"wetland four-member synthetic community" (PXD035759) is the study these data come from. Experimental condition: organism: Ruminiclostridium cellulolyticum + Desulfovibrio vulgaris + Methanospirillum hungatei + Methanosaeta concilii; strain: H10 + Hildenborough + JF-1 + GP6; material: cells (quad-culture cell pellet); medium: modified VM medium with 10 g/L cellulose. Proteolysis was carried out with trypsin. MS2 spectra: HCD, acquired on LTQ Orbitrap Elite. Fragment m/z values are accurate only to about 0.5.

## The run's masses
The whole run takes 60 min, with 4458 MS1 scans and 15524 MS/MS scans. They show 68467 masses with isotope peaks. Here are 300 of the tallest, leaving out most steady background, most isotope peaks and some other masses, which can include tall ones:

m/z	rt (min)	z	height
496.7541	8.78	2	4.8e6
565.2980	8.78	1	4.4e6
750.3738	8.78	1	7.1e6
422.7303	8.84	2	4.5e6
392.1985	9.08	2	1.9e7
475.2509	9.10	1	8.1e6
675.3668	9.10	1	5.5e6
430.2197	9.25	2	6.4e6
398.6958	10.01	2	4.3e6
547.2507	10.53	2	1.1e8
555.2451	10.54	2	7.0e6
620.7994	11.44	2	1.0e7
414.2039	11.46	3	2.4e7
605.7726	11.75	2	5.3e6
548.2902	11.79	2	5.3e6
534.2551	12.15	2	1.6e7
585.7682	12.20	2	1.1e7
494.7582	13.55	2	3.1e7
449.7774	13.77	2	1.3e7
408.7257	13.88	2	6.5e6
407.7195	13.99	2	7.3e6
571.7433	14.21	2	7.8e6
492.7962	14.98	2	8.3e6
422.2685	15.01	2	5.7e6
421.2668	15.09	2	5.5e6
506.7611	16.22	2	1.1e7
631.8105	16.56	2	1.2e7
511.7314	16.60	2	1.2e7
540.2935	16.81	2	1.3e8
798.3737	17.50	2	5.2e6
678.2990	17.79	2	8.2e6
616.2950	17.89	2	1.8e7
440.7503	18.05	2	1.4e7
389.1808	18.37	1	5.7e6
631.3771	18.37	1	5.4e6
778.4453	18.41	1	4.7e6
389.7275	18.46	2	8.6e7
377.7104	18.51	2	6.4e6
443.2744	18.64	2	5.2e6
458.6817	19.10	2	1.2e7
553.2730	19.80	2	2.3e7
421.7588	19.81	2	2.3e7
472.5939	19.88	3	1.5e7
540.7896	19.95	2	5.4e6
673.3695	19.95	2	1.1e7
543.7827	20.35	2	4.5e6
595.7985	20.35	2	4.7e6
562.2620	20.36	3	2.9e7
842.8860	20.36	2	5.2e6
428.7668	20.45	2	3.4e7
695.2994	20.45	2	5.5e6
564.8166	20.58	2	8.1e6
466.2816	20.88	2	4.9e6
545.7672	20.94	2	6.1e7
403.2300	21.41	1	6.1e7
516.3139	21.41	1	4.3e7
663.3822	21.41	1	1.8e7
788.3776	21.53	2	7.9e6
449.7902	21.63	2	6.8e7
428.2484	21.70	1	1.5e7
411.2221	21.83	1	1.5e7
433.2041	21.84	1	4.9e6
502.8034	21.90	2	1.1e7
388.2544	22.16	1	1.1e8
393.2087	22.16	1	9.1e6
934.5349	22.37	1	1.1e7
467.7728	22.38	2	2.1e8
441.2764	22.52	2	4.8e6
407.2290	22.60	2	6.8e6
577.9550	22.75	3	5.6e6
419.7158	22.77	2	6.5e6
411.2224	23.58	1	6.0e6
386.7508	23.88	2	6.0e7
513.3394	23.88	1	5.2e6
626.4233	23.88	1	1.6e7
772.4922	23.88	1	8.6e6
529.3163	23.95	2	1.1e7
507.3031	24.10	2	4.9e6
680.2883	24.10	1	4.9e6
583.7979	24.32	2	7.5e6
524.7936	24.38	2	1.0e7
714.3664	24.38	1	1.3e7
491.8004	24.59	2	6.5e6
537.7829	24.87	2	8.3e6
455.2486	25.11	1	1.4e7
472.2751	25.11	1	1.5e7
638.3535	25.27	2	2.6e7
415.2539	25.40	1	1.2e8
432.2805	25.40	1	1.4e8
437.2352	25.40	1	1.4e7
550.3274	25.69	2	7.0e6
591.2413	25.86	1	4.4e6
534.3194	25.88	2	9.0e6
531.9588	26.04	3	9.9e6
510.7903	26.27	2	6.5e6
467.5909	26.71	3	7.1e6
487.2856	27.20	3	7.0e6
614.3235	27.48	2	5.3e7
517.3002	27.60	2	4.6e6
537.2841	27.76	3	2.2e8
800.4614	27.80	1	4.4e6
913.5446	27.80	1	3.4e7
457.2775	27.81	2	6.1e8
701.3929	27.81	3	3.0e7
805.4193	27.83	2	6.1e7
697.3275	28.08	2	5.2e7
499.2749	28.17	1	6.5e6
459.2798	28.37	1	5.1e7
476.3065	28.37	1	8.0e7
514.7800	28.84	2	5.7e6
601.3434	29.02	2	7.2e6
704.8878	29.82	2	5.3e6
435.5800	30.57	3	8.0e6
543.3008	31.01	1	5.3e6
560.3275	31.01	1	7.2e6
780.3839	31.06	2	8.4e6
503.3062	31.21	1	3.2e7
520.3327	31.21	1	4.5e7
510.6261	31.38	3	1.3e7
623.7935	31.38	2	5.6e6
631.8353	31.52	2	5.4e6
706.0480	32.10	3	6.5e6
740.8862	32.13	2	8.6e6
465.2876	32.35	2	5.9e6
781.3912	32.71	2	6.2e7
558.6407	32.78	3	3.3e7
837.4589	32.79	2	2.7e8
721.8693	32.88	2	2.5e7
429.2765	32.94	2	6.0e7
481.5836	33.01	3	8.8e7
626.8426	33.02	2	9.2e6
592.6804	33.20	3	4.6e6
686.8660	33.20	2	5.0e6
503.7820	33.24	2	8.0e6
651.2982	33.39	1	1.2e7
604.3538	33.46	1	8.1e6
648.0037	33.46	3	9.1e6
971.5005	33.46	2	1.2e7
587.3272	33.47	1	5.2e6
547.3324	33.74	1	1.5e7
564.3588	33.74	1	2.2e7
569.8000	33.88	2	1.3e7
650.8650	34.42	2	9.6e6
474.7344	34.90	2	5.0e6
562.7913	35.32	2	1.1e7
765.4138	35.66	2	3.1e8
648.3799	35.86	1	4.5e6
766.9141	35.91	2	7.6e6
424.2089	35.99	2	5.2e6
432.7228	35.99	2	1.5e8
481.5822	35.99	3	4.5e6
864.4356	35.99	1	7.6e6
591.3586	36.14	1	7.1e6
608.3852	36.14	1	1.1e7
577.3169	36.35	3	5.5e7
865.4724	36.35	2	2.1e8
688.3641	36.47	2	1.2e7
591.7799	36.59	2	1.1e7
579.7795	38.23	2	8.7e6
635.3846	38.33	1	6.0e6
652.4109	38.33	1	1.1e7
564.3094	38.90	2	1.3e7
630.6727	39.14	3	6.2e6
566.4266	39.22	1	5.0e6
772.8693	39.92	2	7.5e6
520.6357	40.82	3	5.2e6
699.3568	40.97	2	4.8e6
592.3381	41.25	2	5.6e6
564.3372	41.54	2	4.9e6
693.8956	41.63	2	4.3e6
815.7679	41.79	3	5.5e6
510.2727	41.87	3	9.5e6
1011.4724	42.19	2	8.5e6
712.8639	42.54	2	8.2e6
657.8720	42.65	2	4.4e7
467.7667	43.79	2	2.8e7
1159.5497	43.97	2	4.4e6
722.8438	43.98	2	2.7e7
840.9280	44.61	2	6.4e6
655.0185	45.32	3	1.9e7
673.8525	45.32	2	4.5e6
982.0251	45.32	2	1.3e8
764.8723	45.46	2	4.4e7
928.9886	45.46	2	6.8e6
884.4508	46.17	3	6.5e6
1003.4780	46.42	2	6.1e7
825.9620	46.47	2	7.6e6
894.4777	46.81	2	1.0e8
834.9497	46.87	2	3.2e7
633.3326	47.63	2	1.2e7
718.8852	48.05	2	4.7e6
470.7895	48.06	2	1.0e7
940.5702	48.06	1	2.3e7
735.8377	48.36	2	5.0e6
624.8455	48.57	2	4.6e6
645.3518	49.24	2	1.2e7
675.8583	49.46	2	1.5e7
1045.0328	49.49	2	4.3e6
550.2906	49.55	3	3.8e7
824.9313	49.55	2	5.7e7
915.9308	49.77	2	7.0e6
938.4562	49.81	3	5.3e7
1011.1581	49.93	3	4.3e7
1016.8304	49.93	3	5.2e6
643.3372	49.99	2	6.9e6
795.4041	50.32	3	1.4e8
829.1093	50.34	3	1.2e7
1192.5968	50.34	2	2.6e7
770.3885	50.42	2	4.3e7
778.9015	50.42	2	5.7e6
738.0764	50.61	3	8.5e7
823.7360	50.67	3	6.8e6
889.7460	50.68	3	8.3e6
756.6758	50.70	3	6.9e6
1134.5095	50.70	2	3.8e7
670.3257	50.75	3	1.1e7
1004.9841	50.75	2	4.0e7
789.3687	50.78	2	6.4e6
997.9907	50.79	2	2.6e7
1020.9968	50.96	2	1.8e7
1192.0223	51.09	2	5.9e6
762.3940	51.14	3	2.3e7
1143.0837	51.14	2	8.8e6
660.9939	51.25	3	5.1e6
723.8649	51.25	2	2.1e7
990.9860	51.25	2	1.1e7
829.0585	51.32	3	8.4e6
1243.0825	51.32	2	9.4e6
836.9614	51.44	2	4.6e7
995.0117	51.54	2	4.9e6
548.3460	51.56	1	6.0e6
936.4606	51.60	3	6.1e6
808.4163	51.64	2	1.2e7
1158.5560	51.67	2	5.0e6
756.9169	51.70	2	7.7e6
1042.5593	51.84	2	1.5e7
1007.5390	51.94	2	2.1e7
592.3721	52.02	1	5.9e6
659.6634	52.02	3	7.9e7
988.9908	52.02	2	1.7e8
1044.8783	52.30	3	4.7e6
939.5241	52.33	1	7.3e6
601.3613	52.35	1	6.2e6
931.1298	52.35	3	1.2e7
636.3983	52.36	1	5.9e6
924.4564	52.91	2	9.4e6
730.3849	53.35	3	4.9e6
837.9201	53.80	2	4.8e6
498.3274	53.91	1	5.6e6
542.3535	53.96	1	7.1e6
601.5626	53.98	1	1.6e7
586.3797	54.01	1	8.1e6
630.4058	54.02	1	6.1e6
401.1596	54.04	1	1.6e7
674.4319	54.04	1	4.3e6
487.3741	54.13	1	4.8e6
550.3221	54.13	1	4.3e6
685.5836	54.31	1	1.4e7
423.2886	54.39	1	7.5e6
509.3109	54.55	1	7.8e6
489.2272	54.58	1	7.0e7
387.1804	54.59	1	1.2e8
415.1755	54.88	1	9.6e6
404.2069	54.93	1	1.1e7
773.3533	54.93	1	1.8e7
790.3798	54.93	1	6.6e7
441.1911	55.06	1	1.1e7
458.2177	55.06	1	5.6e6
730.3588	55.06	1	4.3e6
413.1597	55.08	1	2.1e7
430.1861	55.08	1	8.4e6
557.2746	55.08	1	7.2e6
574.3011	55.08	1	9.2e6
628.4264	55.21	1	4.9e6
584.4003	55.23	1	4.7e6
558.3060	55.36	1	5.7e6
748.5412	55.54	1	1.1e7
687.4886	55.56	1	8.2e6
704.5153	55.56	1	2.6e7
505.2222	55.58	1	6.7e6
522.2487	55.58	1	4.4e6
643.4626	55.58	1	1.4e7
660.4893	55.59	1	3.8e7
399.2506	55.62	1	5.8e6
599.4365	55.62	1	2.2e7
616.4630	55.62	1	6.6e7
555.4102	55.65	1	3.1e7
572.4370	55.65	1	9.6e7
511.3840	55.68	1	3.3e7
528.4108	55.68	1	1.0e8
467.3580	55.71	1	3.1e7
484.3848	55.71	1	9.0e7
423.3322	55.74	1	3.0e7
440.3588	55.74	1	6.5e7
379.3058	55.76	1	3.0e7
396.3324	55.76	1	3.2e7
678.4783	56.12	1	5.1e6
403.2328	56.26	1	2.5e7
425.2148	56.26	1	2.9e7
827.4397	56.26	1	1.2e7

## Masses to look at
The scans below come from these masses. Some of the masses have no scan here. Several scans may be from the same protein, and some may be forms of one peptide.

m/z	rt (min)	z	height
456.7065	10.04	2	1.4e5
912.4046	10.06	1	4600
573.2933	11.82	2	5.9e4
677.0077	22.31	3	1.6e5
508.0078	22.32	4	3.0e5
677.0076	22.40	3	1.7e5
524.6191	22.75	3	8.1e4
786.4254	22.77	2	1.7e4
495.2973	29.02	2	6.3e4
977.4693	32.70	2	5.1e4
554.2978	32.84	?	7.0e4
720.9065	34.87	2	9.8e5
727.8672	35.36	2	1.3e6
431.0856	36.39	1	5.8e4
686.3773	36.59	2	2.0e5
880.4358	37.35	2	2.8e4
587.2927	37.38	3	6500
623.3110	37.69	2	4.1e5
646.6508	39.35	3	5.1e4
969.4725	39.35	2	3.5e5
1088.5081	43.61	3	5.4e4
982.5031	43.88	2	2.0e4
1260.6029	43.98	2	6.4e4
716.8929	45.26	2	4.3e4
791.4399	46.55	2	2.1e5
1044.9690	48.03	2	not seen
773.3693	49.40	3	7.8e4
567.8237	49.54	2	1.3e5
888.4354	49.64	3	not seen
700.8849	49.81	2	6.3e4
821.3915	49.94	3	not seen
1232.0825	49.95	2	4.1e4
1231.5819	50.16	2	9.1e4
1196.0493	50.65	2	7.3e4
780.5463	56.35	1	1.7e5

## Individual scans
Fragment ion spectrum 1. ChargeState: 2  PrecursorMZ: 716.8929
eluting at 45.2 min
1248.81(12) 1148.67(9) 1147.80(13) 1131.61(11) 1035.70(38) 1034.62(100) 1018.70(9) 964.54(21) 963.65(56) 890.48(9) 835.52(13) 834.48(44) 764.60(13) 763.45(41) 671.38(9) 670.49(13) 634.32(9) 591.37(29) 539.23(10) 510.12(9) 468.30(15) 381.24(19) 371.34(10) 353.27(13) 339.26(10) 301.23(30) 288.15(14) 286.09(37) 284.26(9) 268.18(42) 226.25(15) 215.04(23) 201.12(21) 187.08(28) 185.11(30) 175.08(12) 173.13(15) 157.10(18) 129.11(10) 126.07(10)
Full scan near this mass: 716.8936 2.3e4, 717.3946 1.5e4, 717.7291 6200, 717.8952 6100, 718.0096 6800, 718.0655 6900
Best match: ALTIAEAGDFGVIR
Reliability: near certain, 99%
Alternative assignments: none
Annotated peaks: y1 = 175.08, y2 = 288.15, y5 = 591.37, y7 = 763.45, y8 = 834.48, y9 = 963.65, y10 = 1034.62, y11 = 1147.80, y12 = 1248.81, b2 = 185.11, b3 = 286.09, b7 = 670.49, b3-H2O = 268.18, b4-H2O = 381.24, a4 = 371.34, a2 or y1-H2O = 157.10, y7 isotope = 764.60, y8 isotope = 835.52, y9 isotope = 964.54, y10 isotope = 1035.70, y11 isotope = 1148.67

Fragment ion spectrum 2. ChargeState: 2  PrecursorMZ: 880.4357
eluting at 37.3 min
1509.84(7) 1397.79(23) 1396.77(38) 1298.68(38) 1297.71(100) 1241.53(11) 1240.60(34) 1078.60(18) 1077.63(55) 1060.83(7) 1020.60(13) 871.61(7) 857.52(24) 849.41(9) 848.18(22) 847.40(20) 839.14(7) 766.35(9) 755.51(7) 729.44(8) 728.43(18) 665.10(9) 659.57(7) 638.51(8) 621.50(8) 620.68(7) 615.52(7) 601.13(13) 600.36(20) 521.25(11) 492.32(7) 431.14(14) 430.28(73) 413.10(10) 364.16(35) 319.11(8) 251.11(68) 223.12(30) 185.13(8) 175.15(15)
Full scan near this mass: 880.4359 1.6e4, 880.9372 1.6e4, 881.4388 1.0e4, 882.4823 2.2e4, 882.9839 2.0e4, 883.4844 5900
Best match: SYIVGYGYEQGLPSAR
Reliability: near certain, 99%
Alternative assignments: none
Annotated peaks: y1 = 175.15, y4 = 430.28, y6 = 600.36, y7 = 728.43, y8 = 857.52, y9 = 1020.60, y10 = 1077.63, y11 = 1240.60, y11++ = 620.68, y12 = 1297.71, y13 = 1396.77, y14 = 1509.84, y14++ = 755.51, b2 = 251.11, b3 = 364.16, a2 = 223.12, a5 = 492.32, p-H2O++ = 871.61, y4 isotope = 431.14, y7 isotope = 729.44, y10 isotope = 1078.60, y11 isotope = 1241.53, y12 isotope = 1298.68, y13 isotope = 1397.79

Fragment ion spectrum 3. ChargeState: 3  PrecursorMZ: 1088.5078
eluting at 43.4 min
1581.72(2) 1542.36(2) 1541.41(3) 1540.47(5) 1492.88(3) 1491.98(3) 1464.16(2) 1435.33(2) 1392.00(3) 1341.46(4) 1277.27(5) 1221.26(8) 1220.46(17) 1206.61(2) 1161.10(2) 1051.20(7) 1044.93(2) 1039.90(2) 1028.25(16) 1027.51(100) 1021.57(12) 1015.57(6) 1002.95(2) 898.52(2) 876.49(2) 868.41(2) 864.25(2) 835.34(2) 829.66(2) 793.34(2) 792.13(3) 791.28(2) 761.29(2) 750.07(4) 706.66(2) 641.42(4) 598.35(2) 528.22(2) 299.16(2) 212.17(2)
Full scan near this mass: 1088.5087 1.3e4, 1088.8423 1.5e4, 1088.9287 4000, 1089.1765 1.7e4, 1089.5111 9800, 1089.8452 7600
Best match: LAPGGSTGAIPFRIEGASPYDQSN[Deamidated]DYSYNSK
Reliability: toss-up, 45%
Alternative assignments: LAPGGSTGAIPFRIEGASPYDQ[Deamidated]SNDYSYNSK (toss-up, 45%)
The doubt is over which residue is modified.
Annotated peaks, taking the likeliest candidate: y5 = 598.35, y7 = 876.49, y10 = 1206.61, y13 = 1581.72, y13++ = 791.28, y21++ = 1220.46, y28++ = 1491.98, y29++ = 1540.47, y29+++ = 1027.51, b8 = 641.42

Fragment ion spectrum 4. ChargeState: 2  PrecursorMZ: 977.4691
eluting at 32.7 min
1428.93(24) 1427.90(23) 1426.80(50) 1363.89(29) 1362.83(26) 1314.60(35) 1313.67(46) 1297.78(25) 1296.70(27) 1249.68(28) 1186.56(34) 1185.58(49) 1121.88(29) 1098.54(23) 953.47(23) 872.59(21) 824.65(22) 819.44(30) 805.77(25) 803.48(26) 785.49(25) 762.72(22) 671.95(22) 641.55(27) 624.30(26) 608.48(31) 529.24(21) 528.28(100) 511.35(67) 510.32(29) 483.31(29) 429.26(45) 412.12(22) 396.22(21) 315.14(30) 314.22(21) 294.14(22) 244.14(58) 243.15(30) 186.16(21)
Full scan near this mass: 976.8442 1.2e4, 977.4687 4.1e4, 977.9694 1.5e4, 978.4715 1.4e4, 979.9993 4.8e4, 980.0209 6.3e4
Best match: DAGANVIQSNTFQSNLM[Oxidation]K
Reliability: near certain, 99%
Alternative assignments: none
Annotated peaks: y2 = 294.14, y5 = 608.48, y9 = 1098.54, y10 = 1185.58, y11 = 1313.67, y12 = 1426.80, b3 = 244.14, b4 = 315.14, b5 = 429.26, b6 = 528.28, b7 = 641.55, y11-NH3 = 1296.70, b5-NH3 = 412.12, b6-H2O = 510.32, b6-NH3 = 511.35, b7-NH3 = 624.30, b10-NH3 = 953.47, b6 isotope = 529.24, y10 isotope = 1186.56, y11-NH3 isotope = 1297.78, y11 isotope = 1314.60, y12 isotope = 1427.90

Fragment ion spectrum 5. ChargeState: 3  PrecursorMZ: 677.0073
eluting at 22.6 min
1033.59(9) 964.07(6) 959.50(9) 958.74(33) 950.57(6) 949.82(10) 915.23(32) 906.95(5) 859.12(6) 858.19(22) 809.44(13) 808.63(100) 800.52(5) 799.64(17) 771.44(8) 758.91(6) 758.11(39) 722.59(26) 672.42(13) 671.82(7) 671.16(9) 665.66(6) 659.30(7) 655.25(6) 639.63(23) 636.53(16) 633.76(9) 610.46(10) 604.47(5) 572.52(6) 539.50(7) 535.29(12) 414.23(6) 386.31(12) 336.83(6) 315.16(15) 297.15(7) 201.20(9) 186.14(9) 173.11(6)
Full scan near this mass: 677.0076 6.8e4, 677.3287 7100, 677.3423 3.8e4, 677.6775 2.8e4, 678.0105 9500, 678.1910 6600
Best match: ISNVTAGDHTYVVHSVSSR
Reliability: near certain, 99%
Alternative assignments: none
Annotated peaks: y5 = 535.29, y6 = 672.42, y6++ = 336.83, y7 = 771.44, y9 = 1033.59, y11++ = 636.53, y13++ = 722.59, y14++ = 758.11, y15++ = 808.63, y15+++ = 539.50, y16++ = 858.19, y17++ = 915.23, y17+++ = 610.46, y18++ = 958.74, y18+++ = 639.63, b2 = 201.20, b3 = 315.16, b4 = 414.23, y6-NH3 = 655.25, y15-H2O++ = 799.64, b3-H2O = 297.15, a2 = 173.11, a4 or y7++ = 386.31, p-H2O+++ = 671.16

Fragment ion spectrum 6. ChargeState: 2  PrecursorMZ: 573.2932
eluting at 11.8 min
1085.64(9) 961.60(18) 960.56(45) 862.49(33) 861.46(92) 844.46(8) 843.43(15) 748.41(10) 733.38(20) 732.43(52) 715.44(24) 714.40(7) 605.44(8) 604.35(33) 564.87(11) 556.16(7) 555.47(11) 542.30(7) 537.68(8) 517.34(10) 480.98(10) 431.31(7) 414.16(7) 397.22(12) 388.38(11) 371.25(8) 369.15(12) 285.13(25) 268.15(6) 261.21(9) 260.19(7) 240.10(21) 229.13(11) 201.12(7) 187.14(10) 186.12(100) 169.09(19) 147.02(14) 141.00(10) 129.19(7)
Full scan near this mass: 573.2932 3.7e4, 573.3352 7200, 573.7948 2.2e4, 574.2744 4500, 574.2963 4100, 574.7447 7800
Best match: ANVEQSEQLK
Reliability: near certain, 99%
Alternative assignments: none
Annotated peaks: y1 = 147.02, y2 = 260.19, y3 = 388.38, y4 = 517.34, y5 = 604.35, y6 = 732.43, y7 = 861.46, y7++ = 431.31, y8 = 960.56, y8++ = 480.98, y9++ = 537.68, b2 = 186.12, b3 = 285.13, b4 = 414.16, b5 = 542.30, y1-H2O = 129.19, y3-NH3 = 371.25, y6-H2O = 714.40, y6-NH3 = 715.44, y7-H2O = 843.43, b2-NH3 = 169.09, b3-NH3 = 268.15, b4-NH3 = 397.22, y5 isotope = 605.44, y6 isotope = 733.38, y7 isotope = 862.49, y8 isotope = 961.60

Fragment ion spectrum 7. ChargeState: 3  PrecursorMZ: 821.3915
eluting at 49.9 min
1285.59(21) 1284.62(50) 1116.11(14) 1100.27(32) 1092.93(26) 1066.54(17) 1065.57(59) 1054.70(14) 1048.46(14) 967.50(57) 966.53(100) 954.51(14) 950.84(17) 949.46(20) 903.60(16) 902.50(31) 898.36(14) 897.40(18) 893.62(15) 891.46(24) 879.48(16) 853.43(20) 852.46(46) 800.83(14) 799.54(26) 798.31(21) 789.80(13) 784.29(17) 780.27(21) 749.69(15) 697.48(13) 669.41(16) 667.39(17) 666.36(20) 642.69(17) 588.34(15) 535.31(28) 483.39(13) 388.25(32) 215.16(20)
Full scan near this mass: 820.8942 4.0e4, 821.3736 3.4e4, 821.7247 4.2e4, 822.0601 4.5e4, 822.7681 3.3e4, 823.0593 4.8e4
Best match: ITGFDYTVGTNDLVNGEMM[Oxidation]LQK
Reliability: very likely, 95%
Alternative assignments: ITGFDYTVGTNDLVNGEM[Oxidation]MLQK (long shot, 5%)
The doubt is over which residue is modified.
Annotated peaks, taking the likeliest candidate: y3 = 388.25, y4 = 535.31, y5 = 666.36, y7 = 852.46, y8 = 966.53, y9 = 1065.57, b2 = 215.16, b6 = 697.48, b7 = 798.31, b8 = 897.40, b9 = 954.51, b12 = 1284.62, b12++ = 642.69, y8-NH3 = 949.46, y9-NH3 = 1048.46, b8-H2O = 879.48, y7 isotope = 853.43, y8 isotope = 967.50, y9 isotope = 1066.54, b12 isotope = 1285.59

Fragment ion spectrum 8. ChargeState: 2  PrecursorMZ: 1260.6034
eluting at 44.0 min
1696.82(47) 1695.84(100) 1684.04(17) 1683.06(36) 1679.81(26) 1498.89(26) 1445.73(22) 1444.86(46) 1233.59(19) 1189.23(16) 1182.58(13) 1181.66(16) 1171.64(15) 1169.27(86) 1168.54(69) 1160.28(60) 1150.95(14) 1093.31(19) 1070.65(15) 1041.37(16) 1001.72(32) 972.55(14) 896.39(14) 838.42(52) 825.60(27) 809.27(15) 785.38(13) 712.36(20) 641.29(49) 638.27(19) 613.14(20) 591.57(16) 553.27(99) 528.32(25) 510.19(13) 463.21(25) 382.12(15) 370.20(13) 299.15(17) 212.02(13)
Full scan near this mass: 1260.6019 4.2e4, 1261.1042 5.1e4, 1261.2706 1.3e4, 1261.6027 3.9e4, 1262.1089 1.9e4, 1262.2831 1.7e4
Best match: LAPGGSTGAIPFRIEGASPYDQSND
Reliability: very likely, 90%
Alternative assignments: none
Annotated peaks: y4 = 463.21, y7 = 838.42, y15 = 1695.84, y23++ = 1168.54, b8 = 641.29, b9 = 712.36, b10 = 825.60, b18 = 1683.06, b18 isotope = 1684.04, y15 isotope = 1696.82

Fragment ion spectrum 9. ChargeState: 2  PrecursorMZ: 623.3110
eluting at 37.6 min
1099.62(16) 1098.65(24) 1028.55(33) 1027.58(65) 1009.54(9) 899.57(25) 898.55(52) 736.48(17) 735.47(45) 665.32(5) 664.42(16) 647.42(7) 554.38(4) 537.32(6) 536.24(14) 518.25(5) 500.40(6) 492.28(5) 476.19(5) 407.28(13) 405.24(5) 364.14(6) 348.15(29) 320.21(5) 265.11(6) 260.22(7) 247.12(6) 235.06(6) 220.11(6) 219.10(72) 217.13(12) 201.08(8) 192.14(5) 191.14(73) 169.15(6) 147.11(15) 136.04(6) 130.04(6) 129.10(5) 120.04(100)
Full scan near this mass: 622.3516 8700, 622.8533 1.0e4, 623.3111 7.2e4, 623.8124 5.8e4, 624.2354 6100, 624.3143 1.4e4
Best match: FAEYAQEFIK
Reliability: near certain, 99%
Alternative assignments: none
Annotated peaks: y1 = 147.11, y2 = 260.22, y3 = 407.28, y4 = 536.24, y5 = 664.42, y6 = 735.47, y7 = 898.55, y8 = 1027.58, y9 = 1098.65, b2 = 219.10, b3 = 348.15, y1-H2O = 129.10, y1-NH3 = 130.04, y4-H2O = 518.25, y5-NH3 = 647.42, y8-H2O = 1009.54, b2-H2O = 201.08, a2 = 191.14, a3 = 320.21, a5 = 554.38, imm(Y) = 136.04, y4 isotope = 537.32, y5 isotope = 665.32, y6 isotope = 736.48, y7 isotope = 899.57, y8 isotope = 1028.55

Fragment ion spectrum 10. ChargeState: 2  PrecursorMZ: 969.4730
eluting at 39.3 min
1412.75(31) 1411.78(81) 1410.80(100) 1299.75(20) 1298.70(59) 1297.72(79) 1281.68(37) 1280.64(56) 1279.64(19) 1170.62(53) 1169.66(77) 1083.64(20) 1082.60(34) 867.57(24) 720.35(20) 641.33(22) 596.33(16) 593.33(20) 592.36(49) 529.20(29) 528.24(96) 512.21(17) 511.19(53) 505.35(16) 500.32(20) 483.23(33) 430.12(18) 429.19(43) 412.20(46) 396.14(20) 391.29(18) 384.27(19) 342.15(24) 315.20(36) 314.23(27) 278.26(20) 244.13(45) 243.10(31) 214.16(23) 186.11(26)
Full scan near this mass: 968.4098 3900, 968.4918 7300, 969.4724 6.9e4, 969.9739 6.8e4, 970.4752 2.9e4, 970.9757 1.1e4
Relative to scan 4, the neutral mass is about 15.99 Da lighter. Recurring here: that scan's b3, b4, b5, b6 and b7. Shifted by that mass: scan 4's y2 to 278.26, y5 to 592.36, y9 to 1082.60, y10 to 1169.66, y11 to 1297.72.
Best match: DAGANVIQSNTFQSNLMK
Reliability: near certain, 99%
Alternative assignments: none
Annotated peaks: y2 = 278.26, y3 = 391.29, y4 = 505.35, y5 = 592.36, y6 = 720.35, y7 = 867.57, y9 = 1082.60, y10 = 1169.66, y11 = 1297.72, y12 = 1410.80, b3 = 244.13, b4 = 315.20, b5 = 429.19, b6 = 528.24, b7 = 641.33, y11-H2O = 1279.64, y11-NH3 = 1280.64, b5-NH3 = 412.20, b6-NH3 = 511.19, a6 = 500.32, b6-NH3 isotope = 512.21, b6 isotope = 529.20, y5 isotope = 593.33, y9 isotope = 1083.64, y10 isotope = 1170.62, y11-NH3 isotope = 1281.68, y11 isotope = 1298.70, y12 isotope = 1411.78

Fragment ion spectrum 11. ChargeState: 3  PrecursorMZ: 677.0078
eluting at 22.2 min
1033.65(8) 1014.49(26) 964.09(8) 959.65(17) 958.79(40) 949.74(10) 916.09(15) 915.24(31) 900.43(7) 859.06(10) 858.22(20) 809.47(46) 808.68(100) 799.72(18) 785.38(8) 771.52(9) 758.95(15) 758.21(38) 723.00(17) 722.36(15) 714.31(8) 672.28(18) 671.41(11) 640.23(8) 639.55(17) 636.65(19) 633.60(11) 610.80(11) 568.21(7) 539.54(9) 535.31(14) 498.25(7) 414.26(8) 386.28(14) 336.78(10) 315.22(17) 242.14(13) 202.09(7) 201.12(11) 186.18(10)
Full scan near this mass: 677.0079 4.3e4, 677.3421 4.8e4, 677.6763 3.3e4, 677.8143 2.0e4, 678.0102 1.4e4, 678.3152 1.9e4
The same precursor as scan 5 and at about the same time. Shared peaks include scan 5's y11++, y13++, y15++, y15+++, y16++, y17++, y18++ and y18+++.
Best match: ISNVTAGDHTYVVHSVSSR
Reliability: near certain, 99%
Alternative assignments: none
Annotated peaks: y5 = 535.31, y6 = 672.28, y6++ = 336.78, y7 = 771.52, y9 = 1033.65, y11++ = 636.65, y13++ = 722.36, y15++ = 808.68, y15+++ = 539.54, y16++ = 858.22, y17++ = 915.24, y18++ = 958.79, y18+++ = 639.55, b2 = 201.12, b3 = 315.22, b4 = 414.26, b5-NH3 = 498.25, y7++ or a4 = 386.28, y14++ or b8 = 758.21

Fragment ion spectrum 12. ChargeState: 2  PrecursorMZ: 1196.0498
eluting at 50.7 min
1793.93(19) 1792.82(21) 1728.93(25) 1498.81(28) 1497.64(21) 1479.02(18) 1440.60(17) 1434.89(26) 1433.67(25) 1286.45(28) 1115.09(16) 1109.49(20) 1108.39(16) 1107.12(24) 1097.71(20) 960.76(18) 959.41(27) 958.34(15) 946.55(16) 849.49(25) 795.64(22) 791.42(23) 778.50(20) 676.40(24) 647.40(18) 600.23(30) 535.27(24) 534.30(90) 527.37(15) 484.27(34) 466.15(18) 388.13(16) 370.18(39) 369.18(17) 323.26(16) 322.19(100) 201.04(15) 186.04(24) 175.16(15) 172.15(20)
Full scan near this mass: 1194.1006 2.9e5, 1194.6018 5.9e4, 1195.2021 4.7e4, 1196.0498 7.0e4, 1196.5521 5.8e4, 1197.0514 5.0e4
Best match: NADSIVFFGGAGM[Oxidation]STESGIPDFR
Reliability: near certain, 99%
Alternative assignments: none
Annotated peaks: y1 = 175.16, y2 = 322.19, y4 = 534.30, y5 = 647.40, y7 = 791.42, y10 = 1108.39, y14 = 1440.60, y15 = 1497.64, b2 = 186.04, b4 = 388.13, b6 = 600.23, b4-H2O = 370.18, b5-NH3 = 484.27, y4 isotope = 535.27

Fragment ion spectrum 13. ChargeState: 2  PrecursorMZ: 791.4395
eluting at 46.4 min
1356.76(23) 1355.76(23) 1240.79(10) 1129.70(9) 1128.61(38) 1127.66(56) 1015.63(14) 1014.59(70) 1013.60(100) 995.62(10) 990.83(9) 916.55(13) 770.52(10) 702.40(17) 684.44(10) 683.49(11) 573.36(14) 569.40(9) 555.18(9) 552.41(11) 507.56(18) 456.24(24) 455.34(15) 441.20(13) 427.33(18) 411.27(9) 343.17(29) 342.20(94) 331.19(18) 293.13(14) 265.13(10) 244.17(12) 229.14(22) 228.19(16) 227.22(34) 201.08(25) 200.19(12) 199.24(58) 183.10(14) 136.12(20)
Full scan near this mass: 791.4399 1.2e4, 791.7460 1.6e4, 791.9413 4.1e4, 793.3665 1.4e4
Best match: LLDINPTIELESPK
Reliability: near certain, 99%
Alternative assignments: none
Annotated peaks: y2 = 244.17, y3 = 331.19, y5 = 573.36, y6 = 702.40, y8 = 916.55, y9 = 1013.60, y9++ = 507.56, y10 = 1127.66, y11 = 1240.79, y12 = 1355.76, b2 = 227.22, b3 = 342.20, b4 = 455.34, b5 = 569.40, y9-H2O = 995.62, b5-NH3 = 552.41, a2 = 199.24, a4 = 427.33, y9 isotope = 1014.59, y10 isotope = 1128.61, y12 isotope = 1356.76

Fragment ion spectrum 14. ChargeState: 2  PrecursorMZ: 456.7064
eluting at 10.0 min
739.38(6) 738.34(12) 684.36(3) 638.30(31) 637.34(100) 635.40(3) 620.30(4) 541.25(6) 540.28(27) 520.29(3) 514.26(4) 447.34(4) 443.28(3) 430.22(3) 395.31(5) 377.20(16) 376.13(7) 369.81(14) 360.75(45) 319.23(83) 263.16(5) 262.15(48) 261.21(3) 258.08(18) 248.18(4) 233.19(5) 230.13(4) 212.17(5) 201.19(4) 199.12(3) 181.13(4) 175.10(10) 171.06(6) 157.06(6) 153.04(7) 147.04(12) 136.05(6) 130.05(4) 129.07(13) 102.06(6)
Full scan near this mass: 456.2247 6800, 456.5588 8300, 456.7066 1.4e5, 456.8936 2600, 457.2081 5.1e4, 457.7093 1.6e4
Best match: SSTPYDSR
Reliability: near certain, 99%
Alternative assignments: none
Annotated peaks: y2 = 262.15, y3 = 377.20, y4 = 540.28, y5 = 637.34, y5++ = 319.23, y6++ = 369.81, y5-NH3 = 620.30, y6-H2O++ = 360.75, b3-H2O = 258.08, a2 = 147.04, a3 = 248.18, b2 or y1 = 175.10, y6 or b7 = 738.34, imm(Y) = 136.05, y4 isotope = 541.25, y5 isotope = 638.30

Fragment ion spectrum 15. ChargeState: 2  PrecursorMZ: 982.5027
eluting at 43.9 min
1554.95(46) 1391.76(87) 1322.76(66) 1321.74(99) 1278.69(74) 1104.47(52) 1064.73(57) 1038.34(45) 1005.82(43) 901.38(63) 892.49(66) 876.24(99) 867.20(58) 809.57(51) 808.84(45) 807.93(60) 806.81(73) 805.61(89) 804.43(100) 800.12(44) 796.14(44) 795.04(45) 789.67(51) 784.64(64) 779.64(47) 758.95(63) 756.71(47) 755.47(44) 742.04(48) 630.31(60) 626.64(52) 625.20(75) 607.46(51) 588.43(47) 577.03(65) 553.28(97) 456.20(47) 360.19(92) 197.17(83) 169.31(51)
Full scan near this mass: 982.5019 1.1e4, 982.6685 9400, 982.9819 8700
Best match: NVPVYLDGTLVYGEEAPK
Reliability: very likely, 90%
Alternative assignments: none
Annotated peaks: y6 = 630.31, y8 = 892.49, y12 = 1278.69, y13 = 1391.76, y14 = 1554.95, y16++ = 876.24, b2-NH3 = 197.17

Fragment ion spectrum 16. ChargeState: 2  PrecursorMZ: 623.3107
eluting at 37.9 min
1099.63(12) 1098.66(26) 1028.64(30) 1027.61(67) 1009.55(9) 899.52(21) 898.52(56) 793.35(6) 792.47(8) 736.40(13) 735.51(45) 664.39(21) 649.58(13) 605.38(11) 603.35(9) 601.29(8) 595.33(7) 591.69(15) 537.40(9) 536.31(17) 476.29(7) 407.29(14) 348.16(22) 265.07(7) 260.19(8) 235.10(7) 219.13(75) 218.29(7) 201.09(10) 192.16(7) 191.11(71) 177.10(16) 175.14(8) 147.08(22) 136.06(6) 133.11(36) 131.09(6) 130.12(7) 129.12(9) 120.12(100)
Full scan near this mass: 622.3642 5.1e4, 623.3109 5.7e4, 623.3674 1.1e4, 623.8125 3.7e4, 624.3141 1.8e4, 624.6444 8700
The same precursor as scan 9 and at about the same time. Recurring here: scan 9's y2, y3, y4, y5, y6, y7, y8 and y9.
Best match: FAEYAQEFIK
Reliability: near certain, 99%
Alternative assignments: none
Annotated peaks: y1 = 147.08, y2 = 260.19, y3 = 407.29, y4 = 536.31, y5 = 664.39, y6 = 735.51, y7 = 898.52, y8 = 1027.61, y9 = 1098.66, b2 = 219.13, b3 = 348.16, y1-H2O = 129.12, y8-H2O = 1009.55, b2-H2O = 201.09, a2 = 191.11, imm(Y) = 136.06, y6 isotope = 736.40, y7 isotope = 899.52, y8 isotope = 1028.64

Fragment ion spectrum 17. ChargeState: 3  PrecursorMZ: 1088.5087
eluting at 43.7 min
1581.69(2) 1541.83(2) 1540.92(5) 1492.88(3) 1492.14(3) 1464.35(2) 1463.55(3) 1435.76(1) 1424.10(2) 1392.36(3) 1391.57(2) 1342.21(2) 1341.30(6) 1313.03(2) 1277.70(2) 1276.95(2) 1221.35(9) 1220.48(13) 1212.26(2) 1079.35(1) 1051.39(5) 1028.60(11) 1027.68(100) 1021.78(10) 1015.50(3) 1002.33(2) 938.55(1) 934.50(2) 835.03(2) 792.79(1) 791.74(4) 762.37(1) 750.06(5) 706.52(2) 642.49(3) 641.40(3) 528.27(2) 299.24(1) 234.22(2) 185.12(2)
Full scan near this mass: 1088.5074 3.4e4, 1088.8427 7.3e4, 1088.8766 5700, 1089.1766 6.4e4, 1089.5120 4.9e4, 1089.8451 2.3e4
Best match: LAPGGSTGAIPFRIEGASPYDQSNDYSYN[Deamidated]SK
Reliability: likely, 70%
Alternative assignments: LAPGGSTGAIPFRIEGASPYDQ[Deamidated]SNDYSYNSK (long shot, 10%); LAPGGSTGAIPFRIEGASPYDQSN[Deamidated]DYSYNSK (long shot, 5%)
The doubt is over which residue is modified.
Annotated peaks, taking the likeliest candidate: y2 = 234.22, y13 = 1581.69, y13++ = 791.74, y21++ = 1220.48, y25++ = 1391.57, y27++ = 1463.55, y28++ = 1492.14, b8 = 641.40

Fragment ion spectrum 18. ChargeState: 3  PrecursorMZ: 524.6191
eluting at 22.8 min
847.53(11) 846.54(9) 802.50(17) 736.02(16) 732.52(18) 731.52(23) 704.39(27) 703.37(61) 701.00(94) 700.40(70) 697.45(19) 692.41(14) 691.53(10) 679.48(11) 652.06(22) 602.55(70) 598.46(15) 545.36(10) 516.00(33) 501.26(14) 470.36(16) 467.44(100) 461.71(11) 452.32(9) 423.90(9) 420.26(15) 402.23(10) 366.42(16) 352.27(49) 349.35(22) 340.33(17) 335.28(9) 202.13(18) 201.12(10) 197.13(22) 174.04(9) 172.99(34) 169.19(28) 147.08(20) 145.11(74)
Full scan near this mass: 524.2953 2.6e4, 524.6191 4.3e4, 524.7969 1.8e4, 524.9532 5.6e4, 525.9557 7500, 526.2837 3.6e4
Best match: TAPVTTAKVPADWSK
Reliability: near certain, 99%
Alternative assignments: none
Annotated peaks: y1 = 147.08, y3 = 420.26, y6 = 703.37, y6++ = 352.27, y7 = 802.50, y9++ = 501.26, y11++ = 602.55, y12++ = 652.06, y13++ = 700.40, y13+++ = 467.44, y14++ = 736.02, b2 = 172.99, b5 = 470.36, b5-H2O = 452.32, a2 = 145.11, y6 isotope = 704.39

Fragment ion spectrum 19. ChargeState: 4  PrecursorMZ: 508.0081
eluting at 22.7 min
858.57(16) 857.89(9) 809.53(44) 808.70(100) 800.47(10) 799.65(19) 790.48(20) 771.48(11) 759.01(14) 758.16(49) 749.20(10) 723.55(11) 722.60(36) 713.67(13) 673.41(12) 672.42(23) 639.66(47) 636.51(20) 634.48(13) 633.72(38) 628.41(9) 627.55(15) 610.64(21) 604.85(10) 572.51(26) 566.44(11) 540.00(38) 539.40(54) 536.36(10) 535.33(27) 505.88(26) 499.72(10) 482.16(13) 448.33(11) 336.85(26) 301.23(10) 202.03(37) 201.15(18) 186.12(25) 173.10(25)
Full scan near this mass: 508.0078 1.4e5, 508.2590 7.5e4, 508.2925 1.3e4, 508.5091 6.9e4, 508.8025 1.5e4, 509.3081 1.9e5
Same neutral mass as scan 11, in a different charge state and at about the same time. Shared peaks include that scan's y6++, y7, y11++, y13++, y15++, y15+++, y16++ and y18+++.
Best match: ISNVTAGDHTYVVHSVSSR
Reliability: near certain, 99%
Alternative assignments: none
Annotated peaks: y4 = 448.33, y5 = 535.33, y6 = 672.42, y6++ = 336.85, y7 = 771.48, y11++ = 636.51, y13++ = 722.60, y13+++ = 482.16, y14++ = 758.16, y14+++ = 505.88, y15++ = 808.70, y15+++ = 539.40, y16++ = 857.89, y17+++ = 610.64, y18+++ = 639.66, b2 = 201.15, a2 = 173.10, y5 isotope = 536.36, y6 isotope = 673.41

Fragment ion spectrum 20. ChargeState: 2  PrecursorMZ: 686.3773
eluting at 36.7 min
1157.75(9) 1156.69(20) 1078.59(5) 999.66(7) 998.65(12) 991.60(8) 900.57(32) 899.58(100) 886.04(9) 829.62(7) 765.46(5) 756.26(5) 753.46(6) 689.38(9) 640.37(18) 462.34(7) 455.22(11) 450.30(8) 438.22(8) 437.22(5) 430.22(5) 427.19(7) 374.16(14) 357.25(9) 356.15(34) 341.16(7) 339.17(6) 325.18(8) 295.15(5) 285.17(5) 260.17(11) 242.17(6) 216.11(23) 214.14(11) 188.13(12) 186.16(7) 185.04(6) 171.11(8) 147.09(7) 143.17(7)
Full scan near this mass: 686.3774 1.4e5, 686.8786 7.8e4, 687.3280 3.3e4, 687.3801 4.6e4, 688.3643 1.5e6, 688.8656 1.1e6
Best match: NTGTVPINLSDIK
Reliability: near certain, 99%
Alternative assignments: none
Annotated peaks: y1 = 147.09, y2 = 260.17, y4 = 462.34, y6 = 689.38, y8 = 899.58, y8++ = 450.30, y9 = 998.65, y11 = 1156.69, b2 = 216.11, b4 = 374.16, y2-H2O = 242.17, b4-H2O = 356.15, b5-H2O = 455.22, a2 = 188.13, y8 isotope = 900.57, y9 isotope = 999.66, y11 isotope = 1157.75

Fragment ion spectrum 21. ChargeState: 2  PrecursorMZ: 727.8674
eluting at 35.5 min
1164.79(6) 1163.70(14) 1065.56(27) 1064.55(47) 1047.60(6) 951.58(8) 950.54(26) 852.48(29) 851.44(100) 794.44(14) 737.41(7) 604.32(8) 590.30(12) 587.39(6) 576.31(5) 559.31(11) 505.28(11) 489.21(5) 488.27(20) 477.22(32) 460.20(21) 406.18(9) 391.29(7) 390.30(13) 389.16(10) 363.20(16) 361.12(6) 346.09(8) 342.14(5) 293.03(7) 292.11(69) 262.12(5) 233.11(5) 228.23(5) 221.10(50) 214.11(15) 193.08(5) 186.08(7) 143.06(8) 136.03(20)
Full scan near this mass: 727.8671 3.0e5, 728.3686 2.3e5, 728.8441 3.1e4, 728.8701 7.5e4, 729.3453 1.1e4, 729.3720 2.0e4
Best match: YGAVNVGGFISNEK
Reliability: near certain, 99%
Alternative assignments: none
Annotated peaks: y3 = 390.30, y4 = 477.22, y5 = 590.30, y6 = 737.41, y7 = 794.44, y8 = 851.44, y9 = 950.54, y10 = 1064.55, y11 = 1163.70, b2 = 221.10, b3 = 292.11, b5 = 505.28, b6 = 604.32, b11 = 1065.56, y4-NH3 = 460.20, b5-NH3 = 488.27, b6-NH3 = 587.39, a2 = 193.08, a4 = 363.20, a6 = 576.31, b5-NH3 isotope = 489.21, y8 isotope = 852.48, y9 isotope = 951.58, y11 isotope = 1164.79

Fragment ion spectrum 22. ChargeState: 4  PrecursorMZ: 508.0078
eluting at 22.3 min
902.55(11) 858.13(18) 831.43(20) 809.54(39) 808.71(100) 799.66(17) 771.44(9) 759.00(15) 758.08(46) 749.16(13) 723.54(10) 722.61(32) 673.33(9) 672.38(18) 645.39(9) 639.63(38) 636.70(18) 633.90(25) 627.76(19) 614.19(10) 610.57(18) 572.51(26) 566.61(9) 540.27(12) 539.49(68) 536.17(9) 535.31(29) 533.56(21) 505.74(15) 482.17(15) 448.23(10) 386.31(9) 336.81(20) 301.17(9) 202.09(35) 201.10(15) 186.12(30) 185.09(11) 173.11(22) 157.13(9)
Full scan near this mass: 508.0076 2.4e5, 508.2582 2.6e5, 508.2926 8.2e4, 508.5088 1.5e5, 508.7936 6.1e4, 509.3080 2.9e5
The same neutral mass as scan 11, at another charge and at about the same time. Recurring here: that scan's y6++, y7, y11++, y13++, y15++, y15+++, y16++ and y18+++.
Best match: ISNVTAGDHTYVVHSVSSR
Reliability: near certain, 99%
Alternative assignments: none
Annotated peaks: y5 = 535.31, y6 = 672.38, y6++ = 336.81, y7 = 771.44, y11++ = 636.70, y13++ = 722.61, y13+++ = 482.17, y14++ = 758.08, y14+++ = 505.74, y15++ = 808.71, y15+++ = 539.49, y16++ = 858.13, y16+++ = 572.51, y17+++ = 610.57, y18+++ = 639.63, b2 = 201.10, y1-H2O = 157.13, a2 = 173.11, y7++ or a4 = 386.31, y4 or b9++ = 448.23, y5 isotope = 536.17, y6 isotope = 673.33

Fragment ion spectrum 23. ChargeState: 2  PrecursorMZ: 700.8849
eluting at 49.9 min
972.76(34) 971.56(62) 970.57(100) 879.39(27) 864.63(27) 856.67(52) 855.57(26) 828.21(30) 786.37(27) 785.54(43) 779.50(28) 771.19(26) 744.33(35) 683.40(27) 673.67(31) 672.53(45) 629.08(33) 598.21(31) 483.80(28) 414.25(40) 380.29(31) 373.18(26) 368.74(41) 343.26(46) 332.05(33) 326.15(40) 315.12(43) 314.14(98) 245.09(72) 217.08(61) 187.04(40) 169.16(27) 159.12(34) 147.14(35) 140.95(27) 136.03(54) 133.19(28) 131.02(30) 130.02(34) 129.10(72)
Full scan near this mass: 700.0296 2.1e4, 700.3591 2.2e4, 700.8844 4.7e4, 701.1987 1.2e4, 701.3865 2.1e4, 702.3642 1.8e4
Best match: DESVNAIDLALLK
Reliability: near certain, 99%
Alternative assignments: none
Annotated peaks: y1 = 147.14, y3 = 373.18, y6 = 672.53, y7 = 785.54, y8 = 856.67, y9 = 970.57, b2 = 245.09, b3 = 332.05, y1-H2O = 129.10, b3-H2O = 314.14, a2 = 217.08, y7 isotope = 786.37, y9 isotope = 971.56

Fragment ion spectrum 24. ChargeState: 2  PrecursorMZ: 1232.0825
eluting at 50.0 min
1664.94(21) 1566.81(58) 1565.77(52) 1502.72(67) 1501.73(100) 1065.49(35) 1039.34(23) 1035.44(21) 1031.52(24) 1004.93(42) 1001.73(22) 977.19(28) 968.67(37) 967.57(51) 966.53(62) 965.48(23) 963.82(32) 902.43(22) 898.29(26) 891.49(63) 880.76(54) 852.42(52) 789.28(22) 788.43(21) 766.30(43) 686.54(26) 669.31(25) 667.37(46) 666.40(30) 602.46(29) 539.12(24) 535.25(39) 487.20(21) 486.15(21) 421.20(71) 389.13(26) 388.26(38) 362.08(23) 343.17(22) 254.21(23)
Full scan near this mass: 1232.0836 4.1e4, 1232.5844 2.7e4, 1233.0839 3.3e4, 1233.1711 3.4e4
Best match: ITGFDYTVGTNDLVNGEMM[Oxidation]LQK via the M+1 peak
Reliability: very likely, 85%
Alternative assignments: ITGFDYTVGTNDLVNGEM[Oxidation]MLQK via the M+1 peak (long shot, 5%)
The doubt is over which residue is modified.
Annotated peaks, taking the likeliest candidate: y3 = 388.26, y4 = 535.25, y5 = 666.40, y7 = 852.42, y8 = 966.53, y9 = 1065.49, y14 = 1565.77, y15 = 1664.94, b3-H2O = 254.21, a6 = 669.31, y14 isotope = 1566.81

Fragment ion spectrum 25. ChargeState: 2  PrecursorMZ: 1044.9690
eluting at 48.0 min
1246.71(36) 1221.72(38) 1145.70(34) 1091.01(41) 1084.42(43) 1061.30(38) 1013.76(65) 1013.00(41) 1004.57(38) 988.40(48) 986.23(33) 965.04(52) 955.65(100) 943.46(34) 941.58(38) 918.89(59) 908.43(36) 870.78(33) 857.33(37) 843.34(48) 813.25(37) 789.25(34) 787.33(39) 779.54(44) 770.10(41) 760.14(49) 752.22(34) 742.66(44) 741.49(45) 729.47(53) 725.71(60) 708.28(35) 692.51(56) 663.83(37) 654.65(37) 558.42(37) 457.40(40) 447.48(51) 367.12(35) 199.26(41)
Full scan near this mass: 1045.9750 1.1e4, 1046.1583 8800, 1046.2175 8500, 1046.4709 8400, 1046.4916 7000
Best match: DGGNDVFVHFSAITM[Oxidation]DGYK
Reliability: very likely, 90%
Alternative assignments: none
Annotated peaks: y3 = 367.12, y7 = 843.34, b6 = 558.42, b9 = 941.58, b12 = 1246.71, b8-NH3 = 787.33

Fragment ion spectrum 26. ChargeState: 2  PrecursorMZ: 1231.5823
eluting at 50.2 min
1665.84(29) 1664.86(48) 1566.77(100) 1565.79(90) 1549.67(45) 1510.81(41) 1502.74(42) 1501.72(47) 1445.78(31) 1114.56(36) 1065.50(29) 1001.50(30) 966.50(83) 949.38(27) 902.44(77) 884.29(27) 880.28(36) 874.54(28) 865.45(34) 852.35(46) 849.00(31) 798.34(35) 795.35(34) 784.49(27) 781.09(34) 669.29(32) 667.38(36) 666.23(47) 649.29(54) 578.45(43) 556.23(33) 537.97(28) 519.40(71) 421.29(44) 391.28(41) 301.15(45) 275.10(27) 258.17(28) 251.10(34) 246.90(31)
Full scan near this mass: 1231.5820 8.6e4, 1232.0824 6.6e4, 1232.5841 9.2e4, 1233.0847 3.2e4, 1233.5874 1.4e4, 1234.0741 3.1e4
Same neutral mass as scan 7, in a different charge state and at about the same time. A modification may sit on another residue here, which would move the fragments between the two sites. Shared peaks include that scan's b7, y5, y7, y8 and y9.
Best match: ITGFDYTVGTNDLVNGEM[Oxidation]MLQK
Reliability: likely, 80%
Alternative assignments: ITGFDYTVGTNDLVNGEMM[Oxidation]LQK (long shot, 10%)
The doubt is over which residue is modified.
Annotated peaks, taking the likeliest candidate: y2 = 275.10, y4 = 519.40, y5 = 666.23, y6 = 795.35, y7 = 852.35, y8 = 966.50, y9 = 1065.50, y14 = 1565.79, y15 = 1664.86, b7 = 798.34, y2-NH3 = 258.17, y8-NH3 = 949.38, y16-H2O++ = 874.54, a4 = 391.28, y14 isotope = 1566.77, y15 isotope = 1665.84

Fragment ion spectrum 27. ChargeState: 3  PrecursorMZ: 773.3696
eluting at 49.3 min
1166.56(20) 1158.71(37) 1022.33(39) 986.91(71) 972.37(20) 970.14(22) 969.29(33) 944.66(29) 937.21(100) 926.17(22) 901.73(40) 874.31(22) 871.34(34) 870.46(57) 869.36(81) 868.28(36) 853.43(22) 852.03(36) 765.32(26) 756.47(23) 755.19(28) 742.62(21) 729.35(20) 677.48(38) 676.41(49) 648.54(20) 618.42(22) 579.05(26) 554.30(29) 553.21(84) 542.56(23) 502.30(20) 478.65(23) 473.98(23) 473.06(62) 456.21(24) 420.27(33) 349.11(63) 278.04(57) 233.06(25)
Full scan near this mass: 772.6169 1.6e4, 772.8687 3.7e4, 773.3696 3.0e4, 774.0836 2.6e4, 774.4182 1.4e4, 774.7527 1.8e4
Best match: unassigned

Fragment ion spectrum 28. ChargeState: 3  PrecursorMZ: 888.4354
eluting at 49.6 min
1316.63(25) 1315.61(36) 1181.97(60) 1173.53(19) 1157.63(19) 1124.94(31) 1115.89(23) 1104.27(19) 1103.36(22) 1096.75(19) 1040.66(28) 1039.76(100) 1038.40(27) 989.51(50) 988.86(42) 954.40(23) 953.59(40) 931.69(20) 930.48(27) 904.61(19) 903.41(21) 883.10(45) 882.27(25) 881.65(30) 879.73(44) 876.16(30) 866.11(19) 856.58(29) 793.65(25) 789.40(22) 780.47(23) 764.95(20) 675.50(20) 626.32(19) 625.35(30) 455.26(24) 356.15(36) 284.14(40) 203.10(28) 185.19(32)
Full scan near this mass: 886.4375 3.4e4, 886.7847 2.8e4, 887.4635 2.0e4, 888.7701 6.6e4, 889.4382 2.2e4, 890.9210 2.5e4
Best match: TTVNGLTATIYNVSAGDHTYEVHSL
Reliability: near certain, 99%
Alternative assignments: none
Annotated peaks: y3 = 356.15, y4 = 455.26, y10 = 1157.63, y12 = 1315.61, y14++ = 764.95, y16++ = 903.41, y17++ = 953.59, y18++ = 988.86, y19++ = 1039.76, y21++ = 1124.94, y22++ = 1181.97, b2 = 203.10, b12++ = 625.35, b2-H2O = 185.19, b3-H2O = 284.14, y21-H2O++ or y21-NH3++ = 1115.89, y12 isotope = 1316.63

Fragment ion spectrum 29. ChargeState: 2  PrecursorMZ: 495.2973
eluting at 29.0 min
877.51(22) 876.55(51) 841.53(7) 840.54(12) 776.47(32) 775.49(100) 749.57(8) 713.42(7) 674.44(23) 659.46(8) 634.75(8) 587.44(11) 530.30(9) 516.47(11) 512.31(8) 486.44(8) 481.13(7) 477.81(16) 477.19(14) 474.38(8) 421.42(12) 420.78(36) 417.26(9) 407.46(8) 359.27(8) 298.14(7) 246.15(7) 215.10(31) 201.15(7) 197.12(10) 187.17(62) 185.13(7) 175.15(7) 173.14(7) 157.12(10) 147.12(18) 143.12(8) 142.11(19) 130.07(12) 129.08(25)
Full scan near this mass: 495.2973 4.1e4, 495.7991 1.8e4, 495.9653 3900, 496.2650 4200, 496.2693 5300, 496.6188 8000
Best match: ITTSLDLVK
Reliability: near certain, 99%
Alternative assignments: none
Annotated peaks: y1 = 147.12, y2 = 246.15, y3 = 359.27, y4 = 474.38, y5 = 587.44, y6 = 674.44, y7 = 775.49, y8 = 876.55, b2 = 215.10, b5 = 516.47, y1-H2O = 129.08, b2-H2O = 197.12, b3-H2O = 298.14, a2 = 187.17, p-H2O++ = 486.44, y7 isotope = 776.47, y8 isotope = 877.51

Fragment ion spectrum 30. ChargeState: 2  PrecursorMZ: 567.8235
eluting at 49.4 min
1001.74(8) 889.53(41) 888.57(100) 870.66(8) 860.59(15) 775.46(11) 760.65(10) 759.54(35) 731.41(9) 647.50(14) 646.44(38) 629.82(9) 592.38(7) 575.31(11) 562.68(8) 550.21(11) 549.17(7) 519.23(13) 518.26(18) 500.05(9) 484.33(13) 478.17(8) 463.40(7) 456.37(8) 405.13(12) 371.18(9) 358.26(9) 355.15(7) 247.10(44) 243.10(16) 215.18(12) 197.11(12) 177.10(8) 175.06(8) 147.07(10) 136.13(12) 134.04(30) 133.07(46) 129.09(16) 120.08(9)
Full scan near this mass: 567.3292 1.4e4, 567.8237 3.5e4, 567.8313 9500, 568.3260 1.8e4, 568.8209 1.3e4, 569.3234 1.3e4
Best match: KYLLGALELD
Reliability: near certain, 99%
Alternative assignments: none
Annotated peaks: y2 = 247.10, b3 = 405.13, b4 = 518.26, b5 = 575.31, b6 = 646.44, b7 = 759.54, b8 = 888.57, b9 = 1001.74, y3-H2O = 358.26, imm(Y) = 136.13, b6 isotope = 647.50, b7 isotope = 760.65, b8 isotope = 889.53

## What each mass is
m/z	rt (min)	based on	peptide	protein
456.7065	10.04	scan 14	SSTPYDSR	cobB
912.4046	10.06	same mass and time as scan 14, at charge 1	SSTPYDSR	cobB
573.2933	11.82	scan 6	ANVEQSEQLK	Nuclease SbcCD subunit C (B8I7E9)
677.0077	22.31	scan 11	ISNVTAGDHTYVVHSVSSR	Fibronectin type III domain protein (B8I7A5)
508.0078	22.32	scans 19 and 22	ISNVTAGDHTYVVHSVSSR	Fibronectin type III domain protein (B8I7A5)
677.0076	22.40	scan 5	ISNVTAGDHTYVVHSVSSR	Fibronectin type III domain protein (B8I7A5)
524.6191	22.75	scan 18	TAPVTTAKVPADWSK	Fibronectin type III domain protein (B8I7A5)
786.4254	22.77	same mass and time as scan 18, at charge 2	TAPVTTAKVPADWSK	Fibronectin type III domain protein (B8I7A5)
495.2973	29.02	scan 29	ITTSLDLVK	Nuclease SbcCD subunit C (B8I7E9)
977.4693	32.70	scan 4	DAGANVIQSNTFQSNLM[Oxidation]K	Homocysteine S-methyltransferase (B8I366)
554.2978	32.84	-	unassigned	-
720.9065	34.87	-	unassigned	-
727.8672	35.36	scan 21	YGAVNVGGFISNEK	Homocysteine S-methyltransferase (B8I366)
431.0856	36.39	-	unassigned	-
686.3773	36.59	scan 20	NTGTVPINLSDIK	cellulase (B8I2K6)
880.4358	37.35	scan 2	SYIVGYGYEQGLPSAR	cellulase (B8I2K6)
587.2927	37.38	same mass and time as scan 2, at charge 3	SYIVGYGYEQGLPSAR	cellulase (B8I2K6)
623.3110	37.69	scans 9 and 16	FAEYAQEFIK	Homocysteine S-methyltransferase (B8I366)
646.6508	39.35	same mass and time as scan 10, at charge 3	DAGANVIQSNTFQSNLMK	Homocysteine S-methyltransferase (B8I366)
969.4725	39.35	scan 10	DAGANVIQSNTFQSNLMK	Homocysteine S-methyltransferase (B8I366)
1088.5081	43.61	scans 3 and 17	LAPGGSTGAIPFRIEGASPYDQSNDYSYN[Deamidated]SK (site uncertain)	cellulase (B8I2K6)
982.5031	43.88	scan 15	NVPVYLDGTLVYGEEAPK	cellulase (B8I2K6)
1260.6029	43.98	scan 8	LAPGGSTGAIPFRIEGASPYDQSND	cellulase (B8I2K6)
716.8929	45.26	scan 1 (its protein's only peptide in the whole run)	ALTIAEAGDFGVIR	Amino acid-binding ACT domain protein (F4BYA5) (rests on one peptide)
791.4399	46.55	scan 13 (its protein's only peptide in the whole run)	LLDINPTIELESPK	Integrase family protein (B8I2L2) (rests on one peptide)
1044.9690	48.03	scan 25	DGGNDVFVHFSAITM[Oxidation]DGYK	Cold-shock DNA-binding domain protein (B8I895)
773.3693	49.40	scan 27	unassigned	-
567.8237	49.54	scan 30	KYLLGALELD	cellulase (B8I2K6)
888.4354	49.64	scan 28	TTVNGLTATIYNVSAGDHTYEVHSL	Fibronectin type III domain protein (B8I7A5)
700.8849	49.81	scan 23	DESVNAIDLALLK	cellulase (B8I2K6)
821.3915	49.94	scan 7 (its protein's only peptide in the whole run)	ITGFDYTVGTNDLVNGEMM[Oxidation]LQK (site uncertain)	tyrS (rests on one peptide)
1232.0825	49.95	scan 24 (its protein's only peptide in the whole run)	ITGFDYTVGTNDLVNGEMM[Oxidation]LQK via the M+1 peak (site uncertain)	tyrS (rests on one peptide)
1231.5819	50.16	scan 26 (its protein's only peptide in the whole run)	ITGFDYTVGTNDLVNGEM[Oxidation]MLQK (site uncertain)	tyrS (rests on one peptide)
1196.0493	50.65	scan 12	NADSIVFFGGAGM[Oxidation]STESGIPDFR	cobB
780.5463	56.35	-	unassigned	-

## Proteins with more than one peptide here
- Scans 2, 3, 8, 15, 17, 20, 23 and 30: 7 peptides of cellulase (Ccel_1648, B8I2K6). These scans cover residues 456-471, 700-717, 758-770, 826-856, 906-915 and 927-939 of its 949 residues.
- Scans 4, 9, 10, 16 and 21: 3 peptides of Homocysteine S-methyltransferase (Ccel_1861, B8I366). These scans cover residues 53-70, 251-260 and 421-434 of its 434 residues.
- Scans 5, 11, 18, 19, 22 and 28: 3 peptides of Fibronectin type III domain protein (Ccel_0648, B8I7A5). These scans cover residues 525-549, 711-729 and 1528-1542 of its 1795 residues.
- Scans 6 and 29: 2 peptides of Nuclease SbcCD subunit C (Ccel_2709, B8I7E9). These scans cover residues 379-388 and 664-672 of its 1036 residues.
- Scans 12 and 14: 2 peptides of NAD-dependent protein deacetylase (cobB, B8I377). These scans cover residues 12-34 and 216-223 of its 244 residues.